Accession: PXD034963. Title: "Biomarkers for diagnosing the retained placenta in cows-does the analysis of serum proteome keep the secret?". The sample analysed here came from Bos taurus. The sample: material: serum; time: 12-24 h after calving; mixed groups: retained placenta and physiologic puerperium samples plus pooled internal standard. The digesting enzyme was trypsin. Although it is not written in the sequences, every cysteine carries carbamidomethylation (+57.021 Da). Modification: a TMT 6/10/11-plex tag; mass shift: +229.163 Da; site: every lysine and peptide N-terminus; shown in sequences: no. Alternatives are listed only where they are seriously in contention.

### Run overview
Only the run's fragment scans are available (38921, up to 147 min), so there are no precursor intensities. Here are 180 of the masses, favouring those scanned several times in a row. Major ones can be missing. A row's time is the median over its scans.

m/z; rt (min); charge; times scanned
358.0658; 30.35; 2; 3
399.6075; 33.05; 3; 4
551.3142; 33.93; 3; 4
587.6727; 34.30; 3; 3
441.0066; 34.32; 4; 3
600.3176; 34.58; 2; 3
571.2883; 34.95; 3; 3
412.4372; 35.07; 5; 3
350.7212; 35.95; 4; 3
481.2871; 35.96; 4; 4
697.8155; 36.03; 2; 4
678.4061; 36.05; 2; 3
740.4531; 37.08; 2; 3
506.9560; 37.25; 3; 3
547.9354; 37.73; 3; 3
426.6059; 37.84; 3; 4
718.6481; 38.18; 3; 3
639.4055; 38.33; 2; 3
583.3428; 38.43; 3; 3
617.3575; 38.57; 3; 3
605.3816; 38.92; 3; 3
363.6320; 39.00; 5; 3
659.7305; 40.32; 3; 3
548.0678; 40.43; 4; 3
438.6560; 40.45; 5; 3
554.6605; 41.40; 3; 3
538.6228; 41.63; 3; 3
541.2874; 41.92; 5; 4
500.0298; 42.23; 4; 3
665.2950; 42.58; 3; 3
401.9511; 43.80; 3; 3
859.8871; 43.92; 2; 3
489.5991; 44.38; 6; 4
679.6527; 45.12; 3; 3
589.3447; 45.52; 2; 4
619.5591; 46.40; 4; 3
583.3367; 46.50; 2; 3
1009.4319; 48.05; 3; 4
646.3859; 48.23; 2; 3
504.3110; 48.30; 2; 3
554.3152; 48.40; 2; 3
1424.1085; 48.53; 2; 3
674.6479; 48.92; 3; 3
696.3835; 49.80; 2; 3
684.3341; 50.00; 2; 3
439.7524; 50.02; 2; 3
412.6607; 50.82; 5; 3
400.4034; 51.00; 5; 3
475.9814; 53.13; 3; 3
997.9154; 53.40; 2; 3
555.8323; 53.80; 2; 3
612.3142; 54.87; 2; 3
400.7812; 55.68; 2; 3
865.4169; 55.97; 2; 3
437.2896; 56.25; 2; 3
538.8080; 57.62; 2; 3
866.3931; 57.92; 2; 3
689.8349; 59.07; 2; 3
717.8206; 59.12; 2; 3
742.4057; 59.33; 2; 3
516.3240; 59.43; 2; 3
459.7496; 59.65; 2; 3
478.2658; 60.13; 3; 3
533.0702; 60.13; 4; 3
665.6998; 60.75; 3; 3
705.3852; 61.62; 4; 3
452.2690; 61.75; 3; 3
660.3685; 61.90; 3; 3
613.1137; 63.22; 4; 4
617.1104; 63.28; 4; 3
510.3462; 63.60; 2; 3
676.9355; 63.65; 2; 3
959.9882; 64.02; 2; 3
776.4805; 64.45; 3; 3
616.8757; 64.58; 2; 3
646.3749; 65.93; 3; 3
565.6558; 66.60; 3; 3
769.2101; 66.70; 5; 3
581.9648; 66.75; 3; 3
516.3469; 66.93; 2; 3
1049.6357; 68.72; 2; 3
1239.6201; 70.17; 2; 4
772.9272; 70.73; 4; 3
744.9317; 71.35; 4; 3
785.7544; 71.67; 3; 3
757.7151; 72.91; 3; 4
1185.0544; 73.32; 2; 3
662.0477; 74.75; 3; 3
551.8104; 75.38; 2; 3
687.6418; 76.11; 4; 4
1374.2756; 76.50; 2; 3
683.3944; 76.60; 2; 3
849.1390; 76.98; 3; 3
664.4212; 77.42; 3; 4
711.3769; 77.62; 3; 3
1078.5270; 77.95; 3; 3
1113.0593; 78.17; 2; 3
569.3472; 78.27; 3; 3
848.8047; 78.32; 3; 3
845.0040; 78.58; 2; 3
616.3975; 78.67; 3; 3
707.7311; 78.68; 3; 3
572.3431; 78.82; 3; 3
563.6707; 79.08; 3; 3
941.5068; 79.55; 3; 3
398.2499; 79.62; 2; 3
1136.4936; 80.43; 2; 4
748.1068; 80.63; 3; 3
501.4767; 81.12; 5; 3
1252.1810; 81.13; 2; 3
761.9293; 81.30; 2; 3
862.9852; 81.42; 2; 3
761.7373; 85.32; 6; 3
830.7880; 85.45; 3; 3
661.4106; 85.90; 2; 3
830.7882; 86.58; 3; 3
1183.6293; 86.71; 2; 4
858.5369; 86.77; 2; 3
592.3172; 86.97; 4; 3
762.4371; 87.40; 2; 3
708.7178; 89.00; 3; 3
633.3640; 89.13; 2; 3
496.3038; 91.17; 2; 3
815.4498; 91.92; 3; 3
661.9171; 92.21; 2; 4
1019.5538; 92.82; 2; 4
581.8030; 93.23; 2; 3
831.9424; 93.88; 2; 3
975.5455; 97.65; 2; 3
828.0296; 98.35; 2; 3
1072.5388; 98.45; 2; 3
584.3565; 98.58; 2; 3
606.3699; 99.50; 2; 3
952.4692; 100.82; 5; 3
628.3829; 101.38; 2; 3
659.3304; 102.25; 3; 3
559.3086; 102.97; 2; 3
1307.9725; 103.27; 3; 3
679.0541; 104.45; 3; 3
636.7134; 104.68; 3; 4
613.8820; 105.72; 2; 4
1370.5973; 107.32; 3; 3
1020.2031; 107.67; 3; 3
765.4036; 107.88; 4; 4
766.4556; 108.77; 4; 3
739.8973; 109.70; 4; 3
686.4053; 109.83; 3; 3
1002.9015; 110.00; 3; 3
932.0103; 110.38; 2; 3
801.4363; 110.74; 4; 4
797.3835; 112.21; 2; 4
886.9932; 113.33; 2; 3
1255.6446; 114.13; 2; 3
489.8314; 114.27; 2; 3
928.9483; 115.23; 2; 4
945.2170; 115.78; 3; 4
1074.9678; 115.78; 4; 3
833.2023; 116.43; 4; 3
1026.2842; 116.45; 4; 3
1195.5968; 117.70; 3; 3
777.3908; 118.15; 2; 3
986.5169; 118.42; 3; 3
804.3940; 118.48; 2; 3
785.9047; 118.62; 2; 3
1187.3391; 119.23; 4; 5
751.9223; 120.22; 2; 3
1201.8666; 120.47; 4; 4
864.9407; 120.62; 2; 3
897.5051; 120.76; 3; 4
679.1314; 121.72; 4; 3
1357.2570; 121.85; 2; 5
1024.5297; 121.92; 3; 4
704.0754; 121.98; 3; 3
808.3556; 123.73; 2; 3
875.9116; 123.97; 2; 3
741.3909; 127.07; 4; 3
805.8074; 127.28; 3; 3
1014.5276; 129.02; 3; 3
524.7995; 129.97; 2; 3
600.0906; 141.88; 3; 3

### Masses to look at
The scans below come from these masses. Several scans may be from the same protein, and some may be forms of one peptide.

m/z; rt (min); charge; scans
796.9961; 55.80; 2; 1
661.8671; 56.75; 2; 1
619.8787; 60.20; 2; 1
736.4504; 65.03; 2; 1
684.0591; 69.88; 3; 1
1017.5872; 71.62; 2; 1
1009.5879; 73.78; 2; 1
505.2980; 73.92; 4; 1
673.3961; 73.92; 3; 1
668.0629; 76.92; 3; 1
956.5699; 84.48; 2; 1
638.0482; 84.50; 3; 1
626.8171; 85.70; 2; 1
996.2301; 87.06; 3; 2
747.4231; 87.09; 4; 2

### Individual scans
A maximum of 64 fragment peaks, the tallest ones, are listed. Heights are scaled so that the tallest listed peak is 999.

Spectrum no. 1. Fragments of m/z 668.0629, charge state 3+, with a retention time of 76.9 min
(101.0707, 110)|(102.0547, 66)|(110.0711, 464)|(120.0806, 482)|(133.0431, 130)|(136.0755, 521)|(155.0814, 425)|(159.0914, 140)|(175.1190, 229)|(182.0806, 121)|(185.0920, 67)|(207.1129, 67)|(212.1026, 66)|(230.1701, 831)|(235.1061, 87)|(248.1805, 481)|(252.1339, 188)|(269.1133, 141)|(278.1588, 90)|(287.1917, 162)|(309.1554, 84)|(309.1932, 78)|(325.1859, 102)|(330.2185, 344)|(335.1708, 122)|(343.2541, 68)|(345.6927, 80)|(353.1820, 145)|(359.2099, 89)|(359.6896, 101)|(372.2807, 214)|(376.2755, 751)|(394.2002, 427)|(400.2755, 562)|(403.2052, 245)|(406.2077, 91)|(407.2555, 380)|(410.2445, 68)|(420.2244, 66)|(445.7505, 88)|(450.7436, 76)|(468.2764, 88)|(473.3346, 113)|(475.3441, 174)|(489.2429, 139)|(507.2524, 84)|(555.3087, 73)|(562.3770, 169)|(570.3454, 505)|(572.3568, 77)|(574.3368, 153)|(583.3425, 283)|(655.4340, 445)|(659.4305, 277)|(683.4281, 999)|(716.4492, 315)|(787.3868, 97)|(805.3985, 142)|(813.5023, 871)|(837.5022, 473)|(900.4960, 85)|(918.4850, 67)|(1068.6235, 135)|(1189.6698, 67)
Potential peptides:
  GIP(ox)GLPGPPGTPGPSVK [more likely than not, 75%]
  other [less likely, 25%]
Interpreted peaks: 376.2755 -> y1, 475.3441 -> y2, 562.3770 -> y3, 659.4305 -> y4, 330.2185 -> y4 2+, 716.4492 -> y5, 813.5023 -> y6, 407.2555 -> y6 2+, 1068.6235 -> y9, 583.3425 -> y10 2+, 287.1917 -> b1, 400.2755 -> b2, 570.3454 -> b4, 683.4281 -> b5, 837.5022 -> b7, 1189.6698 -> b11, 574.3368 -> y10-H2O 2+, 372.2807 -> a2, 655.4340 -> a5, 155.0814 -> internal PG, 185.0920 -> internal PS, 252.1339 -> internal PGP, 309.1554 -> internal GPPG, 325.1859 -> internal GLPG, 353.1820 -> internal PPGT, 406.2077 -> internal PGPPG, 507.2524 -> internal PGPPGT, 230.1701 -> whole tag

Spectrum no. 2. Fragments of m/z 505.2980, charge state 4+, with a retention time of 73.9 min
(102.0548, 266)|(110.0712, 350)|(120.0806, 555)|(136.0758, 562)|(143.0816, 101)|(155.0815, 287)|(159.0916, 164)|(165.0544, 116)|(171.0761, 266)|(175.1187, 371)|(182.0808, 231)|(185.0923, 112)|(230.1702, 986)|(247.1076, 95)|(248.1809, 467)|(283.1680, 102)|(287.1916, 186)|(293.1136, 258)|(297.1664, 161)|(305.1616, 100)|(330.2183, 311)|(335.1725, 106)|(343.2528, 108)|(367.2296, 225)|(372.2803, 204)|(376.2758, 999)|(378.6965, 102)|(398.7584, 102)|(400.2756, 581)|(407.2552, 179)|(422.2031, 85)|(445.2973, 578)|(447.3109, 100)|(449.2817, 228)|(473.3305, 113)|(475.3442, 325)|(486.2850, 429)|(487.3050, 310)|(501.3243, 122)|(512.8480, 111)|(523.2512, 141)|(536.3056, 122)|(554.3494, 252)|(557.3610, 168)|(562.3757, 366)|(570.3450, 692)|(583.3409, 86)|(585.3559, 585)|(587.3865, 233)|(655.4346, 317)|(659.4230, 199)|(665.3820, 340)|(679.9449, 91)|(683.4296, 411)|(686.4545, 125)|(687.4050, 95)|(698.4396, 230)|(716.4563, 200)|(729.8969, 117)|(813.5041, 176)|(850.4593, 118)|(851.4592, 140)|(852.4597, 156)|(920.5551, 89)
Potential peptides:
  GIP(ox)GLP(ox)GPPGTPGPSVK [about even, 55%]
  GIP(ox)GLPGPP(ox)GTPGPSVK [less likely, 20%]
  other [less likely, 25%]
Interpreted peaks for the leading candidate: 376.2758 -> y1, 475.3442 -> y2, 562.3757 -> y3, 659.4230 -> y4, 330.2183 -> y4 2+, 716.4563 -> y5, 813.5041 -> y6, 407.2552 -> y6 2+, 486.2850 -> y8 2+, 583.3409 -> y10 2+, 287.1916 -> b1, 400.2756 -> b2, 570.3450 -> b4, 683.4296 -> b5, 698.4396 -> y5-H2O, 372.2803 -> a2, 655.4346 -> a5, 422.2031 -> internal P(ox)GPPG, 523.2512 -> internal P(ox)GPPGT, 230.1702 -> whole tag

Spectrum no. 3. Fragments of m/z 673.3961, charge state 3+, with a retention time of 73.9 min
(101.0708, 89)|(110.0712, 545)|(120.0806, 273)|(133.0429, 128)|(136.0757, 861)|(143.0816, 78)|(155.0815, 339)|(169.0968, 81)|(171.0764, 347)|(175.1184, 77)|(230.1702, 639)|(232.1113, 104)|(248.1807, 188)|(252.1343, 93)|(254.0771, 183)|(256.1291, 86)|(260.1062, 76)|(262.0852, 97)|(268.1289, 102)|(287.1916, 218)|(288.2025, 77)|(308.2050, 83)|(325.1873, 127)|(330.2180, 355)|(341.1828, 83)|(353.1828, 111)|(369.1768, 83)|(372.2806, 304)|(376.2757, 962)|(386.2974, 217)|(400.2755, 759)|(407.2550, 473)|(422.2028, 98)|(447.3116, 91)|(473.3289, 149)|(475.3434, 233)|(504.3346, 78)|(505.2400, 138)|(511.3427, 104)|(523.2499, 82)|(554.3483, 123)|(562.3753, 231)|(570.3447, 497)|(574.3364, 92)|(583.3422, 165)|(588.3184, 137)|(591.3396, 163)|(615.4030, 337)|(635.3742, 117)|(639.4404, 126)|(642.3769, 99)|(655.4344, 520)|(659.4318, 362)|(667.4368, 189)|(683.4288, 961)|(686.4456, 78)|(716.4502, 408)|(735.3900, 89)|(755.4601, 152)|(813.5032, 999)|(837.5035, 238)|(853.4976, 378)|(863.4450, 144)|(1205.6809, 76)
Potential peptides:
  GIP(ox)GLP(ox)GPPGTPGPSVK [about even, 55%]
  GIP(ox)GLPGPP(ox)GTPGPSVK [less likely, 15%]
  other [less likely, 30%]
Interpreted peaks for the leading candidate: 376.2757 -> y1, 475.3434 -> y2, 562.3753 -> y3, 659.4318 -> y4, 330.2180 -> y4 2+, 716.4502 -> y5, 813.5032 -> y6, 407.2550 -> y6 2+, 583.3422 -> y10 2+, 287.1916 -> b1, 400.2755 -> b2, 570.3447 -> b4, 683.4288 -> b5, 853.4976 -> b7, 1205.6809 -> b11, 574.3364 -> y10-H2O 2+, 372.2806 -> a2, 655.4344 -> a5, 143.0816 -> internal P(ox)G-CO, 155.0815 -> internal GP, 171.0764 -> internal P(ox)G, 252.1343 -> internal GPP, 256.1291 -> internal PGT, 268.1289 -> internal P(ox)GP, 341.1828 -> internal GLP(ox)G, 353.1828 -> internal PPGT, 422.2028 -> internal P(ox)GPPG, 523.2499 -> internal P(ox)GPPGT, 230.1702 -> whole tag

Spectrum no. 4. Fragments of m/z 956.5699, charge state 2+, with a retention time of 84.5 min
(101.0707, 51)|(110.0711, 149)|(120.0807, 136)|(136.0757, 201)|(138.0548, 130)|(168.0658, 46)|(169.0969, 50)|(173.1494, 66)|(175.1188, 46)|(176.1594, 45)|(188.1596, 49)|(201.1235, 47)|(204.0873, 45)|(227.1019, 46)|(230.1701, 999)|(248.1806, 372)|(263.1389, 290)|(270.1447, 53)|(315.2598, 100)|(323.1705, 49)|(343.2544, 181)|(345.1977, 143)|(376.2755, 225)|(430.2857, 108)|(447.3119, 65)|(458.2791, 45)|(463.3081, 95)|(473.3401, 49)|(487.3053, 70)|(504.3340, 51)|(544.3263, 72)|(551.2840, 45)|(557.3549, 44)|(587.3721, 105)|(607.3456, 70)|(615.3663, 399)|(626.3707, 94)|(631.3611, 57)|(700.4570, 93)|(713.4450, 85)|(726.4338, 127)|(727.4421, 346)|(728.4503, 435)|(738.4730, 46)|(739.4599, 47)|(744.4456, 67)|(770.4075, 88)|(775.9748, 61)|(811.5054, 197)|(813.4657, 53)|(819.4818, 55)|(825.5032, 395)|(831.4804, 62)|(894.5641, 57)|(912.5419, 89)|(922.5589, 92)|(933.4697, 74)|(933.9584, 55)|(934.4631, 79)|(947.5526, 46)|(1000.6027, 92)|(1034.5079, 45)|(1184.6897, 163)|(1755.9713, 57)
Potential peptides:
  LSGQLPSPSKPVPF [almost certain, 99%]
Interpreted peaks: 263.1389 -> y2, 1000.6027 -> y7, 544.3263 -> y8 2+, 1184.6897 -> y9, 343.2544 -> b1, 430.2857 -> b2, 487.3053 -> b3, 615.3663 -> b4, 728.4503 -> b5, 825.5032 -> b6, 912.5419 -> b7, 727.4421 -> b10 2+, 775.9748 -> b11 2+, 315.2598 -> a1, 587.3721 -> a4, 700.4570 -> a5, 726.4338 -> internal PSPSK, 738.4730 -> internal PSKPV, 101.0707 -> Imm-Q, 120.0807 -> Imm-F, 230.1701 -> whole tag

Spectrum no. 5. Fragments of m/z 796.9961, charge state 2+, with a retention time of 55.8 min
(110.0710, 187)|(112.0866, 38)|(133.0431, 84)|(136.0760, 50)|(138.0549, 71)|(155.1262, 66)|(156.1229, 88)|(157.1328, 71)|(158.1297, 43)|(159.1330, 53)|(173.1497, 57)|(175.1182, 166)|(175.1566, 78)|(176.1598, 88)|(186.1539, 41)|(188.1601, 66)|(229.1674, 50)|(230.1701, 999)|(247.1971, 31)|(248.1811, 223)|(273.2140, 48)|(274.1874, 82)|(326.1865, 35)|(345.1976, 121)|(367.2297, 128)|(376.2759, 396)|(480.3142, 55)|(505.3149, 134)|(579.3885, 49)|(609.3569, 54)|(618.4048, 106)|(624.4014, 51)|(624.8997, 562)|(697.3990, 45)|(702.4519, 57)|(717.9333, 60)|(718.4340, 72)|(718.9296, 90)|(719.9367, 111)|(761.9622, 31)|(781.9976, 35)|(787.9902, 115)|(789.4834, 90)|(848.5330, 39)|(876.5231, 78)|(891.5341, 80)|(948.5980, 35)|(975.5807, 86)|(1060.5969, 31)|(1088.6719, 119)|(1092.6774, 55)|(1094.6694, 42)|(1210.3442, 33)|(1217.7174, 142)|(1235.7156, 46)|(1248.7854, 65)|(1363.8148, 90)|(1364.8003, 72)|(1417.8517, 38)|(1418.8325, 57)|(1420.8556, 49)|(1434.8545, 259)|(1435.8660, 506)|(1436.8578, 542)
Potential peptides:
  DKSSVLEK [almost certain, 99%]
Interpreted peaks: 376.2759 -> y1, 505.3149 -> y2, 618.4048 -> y3, 891.5341 -> y6, 1248.7854 -> y7, 624.8997 -> y7 2+, 345.1976 -> b1, 702.4519 -> b2, 789.4834 -> b3, 876.5231 -> b4, 975.5807 -> b5, 1088.6719 -> b6, 1217.7174 -> b7, 609.3569 -> b7 2+, 787.9902 -> prec-H2O 2+, 230.1701 -> whole tag

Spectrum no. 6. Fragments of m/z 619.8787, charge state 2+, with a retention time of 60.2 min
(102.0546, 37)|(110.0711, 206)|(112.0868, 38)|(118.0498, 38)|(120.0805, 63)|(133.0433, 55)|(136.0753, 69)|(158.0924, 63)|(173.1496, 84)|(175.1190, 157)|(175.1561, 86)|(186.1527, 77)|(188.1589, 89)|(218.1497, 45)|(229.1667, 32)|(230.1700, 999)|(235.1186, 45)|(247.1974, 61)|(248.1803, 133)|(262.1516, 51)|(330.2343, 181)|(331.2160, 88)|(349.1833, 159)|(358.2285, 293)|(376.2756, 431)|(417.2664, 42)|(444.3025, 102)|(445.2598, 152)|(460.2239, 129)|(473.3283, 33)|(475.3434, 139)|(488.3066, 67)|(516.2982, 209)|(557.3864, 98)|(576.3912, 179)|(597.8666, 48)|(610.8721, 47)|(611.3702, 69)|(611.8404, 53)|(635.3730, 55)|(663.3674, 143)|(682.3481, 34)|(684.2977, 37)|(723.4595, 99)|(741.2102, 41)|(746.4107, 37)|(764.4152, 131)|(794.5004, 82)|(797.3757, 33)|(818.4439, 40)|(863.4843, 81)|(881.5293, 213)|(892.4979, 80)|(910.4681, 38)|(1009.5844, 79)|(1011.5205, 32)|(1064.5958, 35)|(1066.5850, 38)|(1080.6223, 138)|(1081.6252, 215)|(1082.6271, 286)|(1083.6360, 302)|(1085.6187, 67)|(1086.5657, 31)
Potential peptides:
  QSAFTVK [almost certain, 99%]
Interpreted peaks: 376.2756 -> y1, 475.3434 -> y2, 576.3912 -> y3, 723.4595 -> y4, 794.5004 -> y5, 881.5293 -> y6, 358.2285 -> b1, 445.2598 -> b2, 516.2982 -> b3, 663.3674 -> b4, 764.4152 -> b5, 863.4843 -> b6, 746.4107 -> b5-H2O, 330.2343 -> a1, 417.2664 -> a2, 488.3066 -> a3, 635.3730 -> a4, 610.8721 -> prec-H2O 2+, 611.3702 -> prec-NH3 2+, 120.0805 -> Imm-F, 230.1700 -> whole tag

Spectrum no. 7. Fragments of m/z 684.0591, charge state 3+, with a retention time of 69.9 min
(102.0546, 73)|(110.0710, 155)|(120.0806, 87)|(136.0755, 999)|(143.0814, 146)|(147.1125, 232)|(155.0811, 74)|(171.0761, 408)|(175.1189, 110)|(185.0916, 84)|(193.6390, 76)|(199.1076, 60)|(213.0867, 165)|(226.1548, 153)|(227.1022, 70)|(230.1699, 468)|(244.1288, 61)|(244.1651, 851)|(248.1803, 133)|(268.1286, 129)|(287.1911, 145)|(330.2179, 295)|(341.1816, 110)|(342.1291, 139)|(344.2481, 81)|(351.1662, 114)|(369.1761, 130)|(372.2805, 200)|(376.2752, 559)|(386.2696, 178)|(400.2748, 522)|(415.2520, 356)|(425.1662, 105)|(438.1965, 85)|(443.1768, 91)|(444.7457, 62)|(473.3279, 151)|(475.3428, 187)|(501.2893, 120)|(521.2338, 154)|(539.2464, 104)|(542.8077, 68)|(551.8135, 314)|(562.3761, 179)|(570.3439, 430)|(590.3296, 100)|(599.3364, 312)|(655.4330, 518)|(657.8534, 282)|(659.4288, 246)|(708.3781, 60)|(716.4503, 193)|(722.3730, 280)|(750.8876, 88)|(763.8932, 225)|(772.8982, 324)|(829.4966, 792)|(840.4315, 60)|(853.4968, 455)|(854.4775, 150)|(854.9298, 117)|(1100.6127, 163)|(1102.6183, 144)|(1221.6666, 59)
Potential peptides:
  GIP(ox)GLP(ox)GPP(ox)GTP(ox)GPSVK [more likely than not, 70%]
  other [less likely, 30%]
Interpreted peaks: 376.2752 -> y1, 475.3428 -> y2, 562.3761 -> y3, 659.4288 -> y4, 330.2179 -> y4 2+, 716.4503 -> y5, 829.4966 -> y6, 415.2520 -> y6 2+, 1100.6127 -> y9, 599.3364 -> y10 2+, 287.1911 -> b1, 400.2748 -> b2, 570.3439 -> b4, 853.4968 -> b7, 1221.6666 -> b11, 590.3296 -> y10-H2O 2+, 372.2805 -> a2, 268.1286 -> internal P(ox)GP, 341.1816 -> internal GLP(ox)G, 369.1761 -> internal PP(ox)GT, 438.1965 -> internal P(ox)GPP(ox)G, 539.2464 -> internal P(ox)GPP(ox)GT, 230.1699 -> whole tag

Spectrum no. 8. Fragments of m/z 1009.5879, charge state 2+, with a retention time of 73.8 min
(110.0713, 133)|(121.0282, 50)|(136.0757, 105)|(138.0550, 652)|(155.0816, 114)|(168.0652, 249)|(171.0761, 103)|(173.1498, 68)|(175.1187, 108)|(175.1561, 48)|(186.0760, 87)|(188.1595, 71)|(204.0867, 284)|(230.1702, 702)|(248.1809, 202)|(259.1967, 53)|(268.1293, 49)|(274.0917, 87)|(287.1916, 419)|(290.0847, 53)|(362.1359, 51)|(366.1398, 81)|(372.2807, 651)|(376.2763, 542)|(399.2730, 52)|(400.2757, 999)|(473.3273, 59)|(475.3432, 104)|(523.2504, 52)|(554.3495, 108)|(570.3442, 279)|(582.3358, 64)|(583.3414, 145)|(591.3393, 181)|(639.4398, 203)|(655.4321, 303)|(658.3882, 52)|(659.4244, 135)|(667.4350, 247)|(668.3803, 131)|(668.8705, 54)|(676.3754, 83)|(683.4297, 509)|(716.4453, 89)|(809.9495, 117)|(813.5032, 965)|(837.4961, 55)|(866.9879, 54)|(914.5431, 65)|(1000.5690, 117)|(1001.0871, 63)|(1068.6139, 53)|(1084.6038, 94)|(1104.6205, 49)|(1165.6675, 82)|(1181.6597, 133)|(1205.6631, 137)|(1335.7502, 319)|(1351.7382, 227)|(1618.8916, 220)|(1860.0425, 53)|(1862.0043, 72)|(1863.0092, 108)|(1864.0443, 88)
Potential peptides:
  GIP(ox)GLPGPP(ox)GTPGPSVK [about even, 55%]
  GIPGLP(ox)GPP(ox)GTPGPSVK [less likely, 5%]
  GIP(ox)GLPGP(ox)PGTPGPSVK [less likely, 5%]
  other [less likely, 35%]
Interpreted peaks for the leading candidate: 376.2763 -> y1, 475.3432 -> y2, 659.4244 -> y4, 716.4453 -> y5, 813.5032 -> y6, 914.5431 -> y7, 1084.6038 -> y9, 1181.6597 -> y10, 591.3393 -> y10 2+, 1335.7502 -> y12, 668.3803 -> y12 2+, 1618.8916 -> y15, 809.9495 -> y15 2+, 287.1916 -> b1, 400.2757 -> b2, 570.3442 -> b4, 683.4297 -> b5, 837.4961 -> b7, 1104.6205 -> b10, 1205.6631 -> b11, 582.3358 -> y10-H2O 2+, 259.1967 -> a1, 372.2807 -> a2, 655.4321 -> a5, 1000.5690 -> prec-H2O 2+, 1001.0871 -> prec-NH3 2+, 155.0816 -> internal PG, 171.0761 -> internal P(ox)G, 268.1293 -> internal GPP(ox), 523.2504 -> internal PGPP(ox)GT, 230.1702 -> whole tag

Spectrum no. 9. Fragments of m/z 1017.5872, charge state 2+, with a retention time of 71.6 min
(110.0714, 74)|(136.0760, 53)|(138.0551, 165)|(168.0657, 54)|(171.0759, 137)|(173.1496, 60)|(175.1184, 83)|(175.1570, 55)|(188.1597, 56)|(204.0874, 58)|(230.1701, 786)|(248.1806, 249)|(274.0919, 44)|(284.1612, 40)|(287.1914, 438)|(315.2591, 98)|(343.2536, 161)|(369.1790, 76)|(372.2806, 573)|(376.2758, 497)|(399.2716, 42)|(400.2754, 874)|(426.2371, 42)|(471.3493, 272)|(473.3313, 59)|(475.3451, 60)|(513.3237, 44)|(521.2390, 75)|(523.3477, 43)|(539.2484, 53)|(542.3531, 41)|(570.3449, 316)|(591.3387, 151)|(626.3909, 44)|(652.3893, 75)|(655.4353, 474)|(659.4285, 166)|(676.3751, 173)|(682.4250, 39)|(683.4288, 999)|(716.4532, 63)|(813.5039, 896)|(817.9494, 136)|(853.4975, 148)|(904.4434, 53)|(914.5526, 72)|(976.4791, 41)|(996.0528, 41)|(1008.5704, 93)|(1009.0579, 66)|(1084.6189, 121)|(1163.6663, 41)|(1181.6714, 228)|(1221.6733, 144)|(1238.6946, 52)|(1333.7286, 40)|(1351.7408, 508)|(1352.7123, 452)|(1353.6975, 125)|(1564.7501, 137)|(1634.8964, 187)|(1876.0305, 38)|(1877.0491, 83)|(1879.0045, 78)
Potential peptides:
  GIP(ox)GLP(ox)GPP(ox)GTPGPSVK [more likely than not, 75%]
  other [less likely, 25%]
Interpreted peaks: 376.2758 -> y1, 475.3451 -> y2, 659.4285 -> y4, 716.4532 -> y5, 813.5039 -> y6, 914.5526 -> y7, 1084.6189 -> y9, 1181.6714 -> y10, 591.3387 -> y10 2+, 1238.6946 -> y11, 1351.7408 -> y12, 676.3751 -> y12 2+, 1634.8964 -> y15, 817.9494 -> y15 2+, 287.1914 -> b1, 400.2754 -> b2, 513.3237 -> b3, 570.3449 -> b4, 683.4288 -> b5, 853.4975 -> b7, 1221.6733 -> b11, 1163.6663 -> y10-H2O, 1333.7286 -> y12-H2O, 372.2806 -> a2, 542.3531 -> a4, 655.4353 -> a5, 171.0759 -> internal P(ox)G, 284.1612 -> internal IP(ox)G, 369.1790 -> internal PP(ox)GT, 539.2484 -> internal P(ox)GPP(ox)GT, 230.1701 -> whole tag

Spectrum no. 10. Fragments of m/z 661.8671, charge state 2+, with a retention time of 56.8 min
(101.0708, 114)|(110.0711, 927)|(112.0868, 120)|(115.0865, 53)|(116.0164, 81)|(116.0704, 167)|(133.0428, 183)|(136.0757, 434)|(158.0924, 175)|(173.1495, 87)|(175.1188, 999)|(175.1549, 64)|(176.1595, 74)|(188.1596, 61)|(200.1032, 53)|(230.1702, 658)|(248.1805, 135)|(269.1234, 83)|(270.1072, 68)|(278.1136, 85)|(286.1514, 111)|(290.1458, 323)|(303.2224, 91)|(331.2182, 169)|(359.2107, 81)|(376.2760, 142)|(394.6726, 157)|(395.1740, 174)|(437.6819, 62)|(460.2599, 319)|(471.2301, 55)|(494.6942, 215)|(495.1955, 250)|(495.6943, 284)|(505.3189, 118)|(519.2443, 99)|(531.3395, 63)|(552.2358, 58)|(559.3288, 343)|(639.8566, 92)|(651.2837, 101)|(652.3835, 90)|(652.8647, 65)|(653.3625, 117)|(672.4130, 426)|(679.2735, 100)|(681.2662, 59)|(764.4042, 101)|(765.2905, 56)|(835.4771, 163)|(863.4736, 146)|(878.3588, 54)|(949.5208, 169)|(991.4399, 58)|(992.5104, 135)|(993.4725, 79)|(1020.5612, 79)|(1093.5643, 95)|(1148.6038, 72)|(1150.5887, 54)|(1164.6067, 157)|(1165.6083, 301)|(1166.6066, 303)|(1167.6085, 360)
Potential peptides:
  TEVLYNAQR [almost certain, 99%]
Interpreted peaks: 175.1188 -> y1, 764.4042 -> y6, 863.4736 -> y7, 992.5104 -> y8, 331.2182 -> b1, 460.2599 -> b2, 559.3288 -> b3, 672.4130 -> b4, 835.4771 -> b5, 949.5208 -> b6, 1020.5612 -> b7, 158.0924 -> y1-NH3, 286.1514 -> y2-NH3, 471.2301 -> y4-NH3, 303.2224 -> a1, 531.3395 -> a3, 652.8647 -> prec-H2O 2+, 101.0708 -> Imm-Q, 112.0868 -> Imm-R-NH3, 136.0757 -> Imm-Y, 230.1702 -> whole tag

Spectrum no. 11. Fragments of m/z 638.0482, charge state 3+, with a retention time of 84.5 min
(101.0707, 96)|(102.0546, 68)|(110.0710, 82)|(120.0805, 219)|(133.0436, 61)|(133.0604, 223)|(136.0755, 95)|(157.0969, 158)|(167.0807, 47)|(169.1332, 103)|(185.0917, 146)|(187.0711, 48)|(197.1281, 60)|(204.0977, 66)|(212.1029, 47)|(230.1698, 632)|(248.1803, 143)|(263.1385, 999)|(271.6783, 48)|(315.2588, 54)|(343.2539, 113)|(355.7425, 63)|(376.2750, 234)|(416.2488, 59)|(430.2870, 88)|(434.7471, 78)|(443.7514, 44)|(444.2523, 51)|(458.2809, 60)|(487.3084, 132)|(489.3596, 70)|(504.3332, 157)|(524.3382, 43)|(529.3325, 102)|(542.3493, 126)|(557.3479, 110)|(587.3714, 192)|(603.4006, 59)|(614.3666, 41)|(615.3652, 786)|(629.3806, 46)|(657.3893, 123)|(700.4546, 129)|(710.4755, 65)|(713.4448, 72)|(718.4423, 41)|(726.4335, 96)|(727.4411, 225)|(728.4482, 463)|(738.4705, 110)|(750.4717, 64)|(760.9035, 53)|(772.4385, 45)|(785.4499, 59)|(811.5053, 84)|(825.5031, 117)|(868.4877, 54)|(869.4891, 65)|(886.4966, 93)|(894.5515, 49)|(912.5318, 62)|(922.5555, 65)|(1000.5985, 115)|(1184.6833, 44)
The same neutral mass as scan 4, in a different charge state and at about the same time. The peaks in common include that scan's b4, b5, b6, b7, b10 2+, y2, y7 and y9.
Potential peptides:
  LSGQLPSPSKPVPF [almost certain, 99%]
Interpreted peaks: 263.1385 -> y2, 1000.5985 -> y7, 1184.6833 -> y9, 785.4499 -> y13 2+, 343.2539 -> b1, 430.2870 -> b2, 487.3084 -> b3, 615.3652 -> b4, 728.4482 -> b5, 825.5031 -> b6, 912.5318 -> b7, 727.4411 -> b10 2+, 718.4423 -> b10-H2O 2+, 315.2588 -> a1, 587.3714 -> a4, 700.4546 -> a5, 157.0969 -> internal PS-CO, 167.0807 -> internal PS-H2O, 169.1332 -> internal PV-CO, 185.0917 -> internal PS, 197.1281 -> internal PV, 524.3382 -> internal PSK-H2O, 542.3493 -> internal PSK, 629.3806 -> internal SPSK, 726.4335 -> internal PSPSK, 738.4705 -> internal PSKPV, 101.0707 -> Imm-Q, 120.0805 -> Imm-F, 230.1698 -> whole tag

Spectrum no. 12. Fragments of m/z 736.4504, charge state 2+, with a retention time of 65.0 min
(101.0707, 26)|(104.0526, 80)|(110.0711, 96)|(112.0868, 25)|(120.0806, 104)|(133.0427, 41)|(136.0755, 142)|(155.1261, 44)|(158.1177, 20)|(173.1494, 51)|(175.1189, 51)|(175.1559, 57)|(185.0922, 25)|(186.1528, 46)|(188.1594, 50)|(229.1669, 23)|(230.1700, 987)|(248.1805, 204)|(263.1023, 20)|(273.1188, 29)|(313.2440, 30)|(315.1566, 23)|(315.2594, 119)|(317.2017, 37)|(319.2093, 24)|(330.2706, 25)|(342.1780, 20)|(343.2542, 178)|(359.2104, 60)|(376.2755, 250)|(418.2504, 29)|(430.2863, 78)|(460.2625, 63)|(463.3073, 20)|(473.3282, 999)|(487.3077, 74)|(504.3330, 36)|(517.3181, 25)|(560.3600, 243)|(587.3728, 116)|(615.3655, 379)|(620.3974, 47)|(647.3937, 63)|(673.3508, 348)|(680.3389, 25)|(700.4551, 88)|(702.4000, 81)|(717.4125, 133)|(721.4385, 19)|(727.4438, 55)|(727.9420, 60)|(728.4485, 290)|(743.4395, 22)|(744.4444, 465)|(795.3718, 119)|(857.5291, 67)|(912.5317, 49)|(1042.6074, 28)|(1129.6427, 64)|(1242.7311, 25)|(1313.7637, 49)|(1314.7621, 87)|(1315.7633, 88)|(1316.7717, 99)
Compared with scan 11, the neutral mass is about 440.24 Da lighter. Shared peaks include that scan's b1, b2, b3, b4, b5 and b7. Moved by the same mass: scan 11's y7 to 560.3600 (y3 here), y9 to 744.4444 (y5 here).
Potential peptides:
  LSGQLPSPSK [almost certain, 99%]
Interpreted peaks: 376.2755 -> y1, 463.3073 -> y2, 560.3600 -> y3, 647.3937 -> y4, 744.4444 -> y5, 857.5291 -> y6, 1042.6074 -> y8, 1129.6427 -> y9, 343.2542 -> b1, 430.2863 -> b2, 487.3077 -> b3, 615.3655 -> b4, 728.4485 -> b5, 912.5317 -> b7, 315.2594 -> a1, 587.3728 -> a4, 700.4551 -> a5, 727.4438 -> prec-H2O 2+, 273.1188 -> internal SGQ, 101.0707 -> Imm-Q, 230.1700 -> whole tag, 727.9420 -> prec-H2O 2+ isotope

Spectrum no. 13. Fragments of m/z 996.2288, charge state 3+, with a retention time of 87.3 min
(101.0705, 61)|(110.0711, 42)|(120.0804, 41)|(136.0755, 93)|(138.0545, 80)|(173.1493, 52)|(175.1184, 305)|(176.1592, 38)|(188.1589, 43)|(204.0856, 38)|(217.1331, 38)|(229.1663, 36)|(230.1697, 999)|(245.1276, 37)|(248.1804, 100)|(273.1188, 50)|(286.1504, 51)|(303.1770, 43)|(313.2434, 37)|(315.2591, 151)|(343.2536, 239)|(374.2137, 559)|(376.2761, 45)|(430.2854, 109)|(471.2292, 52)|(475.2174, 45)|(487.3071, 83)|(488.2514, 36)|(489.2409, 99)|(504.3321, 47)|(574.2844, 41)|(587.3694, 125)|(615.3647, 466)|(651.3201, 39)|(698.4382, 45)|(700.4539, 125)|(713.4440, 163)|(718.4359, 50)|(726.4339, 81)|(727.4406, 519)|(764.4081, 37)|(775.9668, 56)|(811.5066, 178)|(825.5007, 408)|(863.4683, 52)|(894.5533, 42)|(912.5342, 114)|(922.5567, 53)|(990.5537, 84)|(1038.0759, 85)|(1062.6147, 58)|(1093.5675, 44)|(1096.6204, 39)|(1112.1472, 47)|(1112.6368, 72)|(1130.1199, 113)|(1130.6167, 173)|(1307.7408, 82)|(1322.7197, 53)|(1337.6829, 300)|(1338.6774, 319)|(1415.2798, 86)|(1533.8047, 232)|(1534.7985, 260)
Against scan 4, the neutral mass is about 1074.54 Da heavier. The peaks in common include that scan's b1, b2, b3, b4, b6, b7, b10 2+ and b11 2+. Shifted by that mass: scan 4's y2 to 1337.6829 (y11 here).
Potential peptides:
  LSGQLPSPSKPVPFTEVLYNAQR [almost certain, 99%]
Interpreted peaks: 175.1184 -> y1, 303.1770 -> y2, 374.2137 -> y3, 651.3201 -> y5, 764.4081 -> y6, 863.4683 -> y7, 1093.5675 -> y9, 1337.6829 -> y11, 1533.8047 -> y13, 1038.0759 -> y16 2+, 1130.1199 -> y18 2+, 1322.7197 -> y22 2+, 343.2536 -> b1, 430.2854 -> b2, 487.3071 -> b3, 615.3647 -> b4, 825.5007 -> b6, 912.5342 -> b7, 1096.6204 -> b9, 727.4406 -> b10 2+, 775.9668 -> b11 2+, 1062.6147 -> b16 2+, 1112.1472 -> b17 2+, 286.1504 -> y2-NH3, 471.2292 -> y4-NH3, 718.4359 -> b10-H2O 2+, 315.2591 -> a1, 587.3694 -> a4, 990.5537 -> prec-NH3 3+, 217.1331 -> internal PF-CO, 245.1276 -> internal PF, 273.1188 -> internal SGQ, 475.2174 -> internal PFTE, 574.2844 -> internal PFTEV, 726.4339 -> internal PSPSK, 101.0705 -> Imm-Q, 120.0804 -> Imm-F, 136.0755 -> Imm-Y, 230.1697 -> whole tag, 1130.6167 -> y18 2+ isotope, 1338.6774 -> y11 isotope, 1534.7985 -> y13 isotope

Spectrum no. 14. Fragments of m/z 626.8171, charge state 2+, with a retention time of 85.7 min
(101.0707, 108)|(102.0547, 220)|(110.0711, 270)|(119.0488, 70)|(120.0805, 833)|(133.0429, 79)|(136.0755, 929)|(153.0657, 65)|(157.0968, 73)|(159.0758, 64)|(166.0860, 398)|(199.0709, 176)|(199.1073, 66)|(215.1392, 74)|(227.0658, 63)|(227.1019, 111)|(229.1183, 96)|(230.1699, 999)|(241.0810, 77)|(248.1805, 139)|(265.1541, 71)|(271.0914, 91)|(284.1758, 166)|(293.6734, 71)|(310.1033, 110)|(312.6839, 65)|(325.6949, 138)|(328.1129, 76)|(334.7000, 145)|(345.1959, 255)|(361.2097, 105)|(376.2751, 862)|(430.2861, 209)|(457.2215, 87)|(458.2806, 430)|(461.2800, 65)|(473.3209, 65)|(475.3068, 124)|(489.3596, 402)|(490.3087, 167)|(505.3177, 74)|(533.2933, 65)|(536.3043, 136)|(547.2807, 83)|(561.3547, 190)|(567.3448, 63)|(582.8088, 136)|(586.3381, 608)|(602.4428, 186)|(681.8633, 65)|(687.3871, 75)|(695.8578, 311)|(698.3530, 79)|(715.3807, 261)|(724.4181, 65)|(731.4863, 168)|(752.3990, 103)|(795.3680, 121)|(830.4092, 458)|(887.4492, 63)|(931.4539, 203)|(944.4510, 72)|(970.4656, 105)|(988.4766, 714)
Potential peptides:
  DLQEDTGVF [almost certain, 99%]
Interpreted peaks: 166.0860 -> y1, 265.1541 -> y2, 345.1959 -> b1, 458.2806 -> b2, 586.3381 -> b3, 715.3807 -> b4, 830.4092 -> b5, 931.4539 -> b6, 988.4766 -> b7, 698.3530 -> b4-NH3, 970.4656 -> b7-H2O, 430.2861 -> a2, 687.3871 -> a4, 101.0707 -> Imm-Q, 102.0547 -> Imm-E, 120.0805 -> Imm-F, 230.1699 -> whole tag

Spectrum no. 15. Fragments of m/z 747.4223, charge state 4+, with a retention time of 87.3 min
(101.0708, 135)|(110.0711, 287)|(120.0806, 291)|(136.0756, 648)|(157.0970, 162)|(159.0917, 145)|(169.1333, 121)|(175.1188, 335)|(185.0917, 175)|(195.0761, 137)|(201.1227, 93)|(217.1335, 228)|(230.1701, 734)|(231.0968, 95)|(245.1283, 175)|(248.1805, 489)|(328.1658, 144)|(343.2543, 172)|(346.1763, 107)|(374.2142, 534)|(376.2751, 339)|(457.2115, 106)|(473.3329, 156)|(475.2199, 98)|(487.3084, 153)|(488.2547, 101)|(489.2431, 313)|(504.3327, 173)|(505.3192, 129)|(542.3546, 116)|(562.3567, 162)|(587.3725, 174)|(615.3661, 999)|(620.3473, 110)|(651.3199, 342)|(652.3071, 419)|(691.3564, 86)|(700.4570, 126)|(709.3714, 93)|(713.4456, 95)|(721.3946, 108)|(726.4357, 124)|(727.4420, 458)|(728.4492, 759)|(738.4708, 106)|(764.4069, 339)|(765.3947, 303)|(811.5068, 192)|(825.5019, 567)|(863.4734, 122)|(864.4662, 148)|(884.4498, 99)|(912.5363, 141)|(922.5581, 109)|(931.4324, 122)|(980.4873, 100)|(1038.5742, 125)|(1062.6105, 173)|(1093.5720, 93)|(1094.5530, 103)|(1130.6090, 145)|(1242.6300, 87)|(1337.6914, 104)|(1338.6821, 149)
The same neutral mass as scan 13, in a different charge state and at about the same time. Recurring here: scan 13's b16 2+, y1, y3, y5, y6, y7, y9 and y11.
Potential peptides:
  LSGQLPSPSKPVPFTEVLYNAQR [almost certain, 99%]
Interpreted peaks: 175.1188 -> y1, 374.2142 -> y3, 488.2547 -> y4, 651.3199 -> y5, 764.4069 -> y6, 863.4734 -> y7, 1093.5720 -> y9, 1337.6914 -> y11, 721.3946 -> y17 3+, 343.2543 -> b1, 487.3084 -> b3, 615.3661 -> b4, 728.4492 -> b5, 825.5019 -> b6, 912.5363 -> b7, 727.4420 -> b10 2+, 1062.6105 -> b16 2+, 587.3725 -> a4, 700.4570 -> a5, 157.0970 -> internal PS-CO, 185.0917 -> internal PS, 217.1335 -> internal PF-CO, 231.0968 -> internal TE, 245.1283 -> internal PF, 328.1658 -> internal PFT-H2O, 346.1763 -> internal PFT, 475.2199 -> internal PFTE, 726.4357 -> internal PSPSK, 738.4708 -> internal PSKPV, 101.0708 -> Imm-Q, 120.0806 -> Imm-F, 136.0756 -> Imm-Y, 230.1701 -> whole tag

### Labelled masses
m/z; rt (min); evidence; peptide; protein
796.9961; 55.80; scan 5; DKSSVLEK; Protein HP-20 homolog (Q2KIT0)
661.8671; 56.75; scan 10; TEVLYNAQR; Protein HP-20 homolog (Q2KIT0)
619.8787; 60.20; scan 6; QSAFTVK; Protein HP-20 homolog (Q2KIT0)
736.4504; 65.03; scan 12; LSGQLPSPSK; Protein HP-20 homolog (Q2KIT0)
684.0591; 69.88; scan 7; GIP(ox)GLP(ox)GPP(ox)GTP(ox)GPSVK (uncertain); Protein HP-20 homolog (Q2KIT0), if the peptide is right
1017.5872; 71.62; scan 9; GIP(ox)GLP(ox)GPP(ox)GTPGPSVK (uncertain); Protein HP-20 homolog (Q2KIT0), if the peptide is right
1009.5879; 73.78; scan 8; GIP(ox)GLPGPP(ox)GTPGPSVK (uncertain); Protein HP-20 homolog (Q2KIT0), if the peptide is right
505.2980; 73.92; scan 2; GIP(ox)GLP(ox)GPPGTPGPSVK (uncertain); Protein HP-20 homolog (Q2KIT0), if the peptide is right
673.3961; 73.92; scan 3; GIP(ox)GLP(ox)GPPGTPGPSVK (uncertain); Protein HP-20 homolog (Q2KIT0), if the peptide is right
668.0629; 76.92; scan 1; GIP(ox)GLPGPPGTPGPSVK (uncertain); Protein HP-20 homolog (Q2KIT0), if the peptide is right
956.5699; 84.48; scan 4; LSGQLPSPSKPVPF; Protein HP-20 homolog (Q2KIT0)
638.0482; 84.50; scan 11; LSGQLPSPSKPVPF; Protein HP-20 homolog (Q2KIT0)
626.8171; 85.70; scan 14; DLQEDTGVF; Protein HP-20 homolog (Q2KIT0)
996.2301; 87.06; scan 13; LSGQLPSPSKPVPFTEVLYNAQR; Protein HP-20 homolog (Q2KIT0)
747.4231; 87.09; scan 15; LSGQLPSPSKPVPFTEVLYNAQR; Protein HP-20 homolog (Q2KIT0)

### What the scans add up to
- Scans 4, 5, 6, 10, 11, 12, 13, 14 and 15: 7 peptides of Protein HP-20 homolog (Q2KIT0). These scans cover residues 68-106 and 134-141 of its 191 residues. Scans 1, 2, 3, 7, 8 and 9 may belong here too.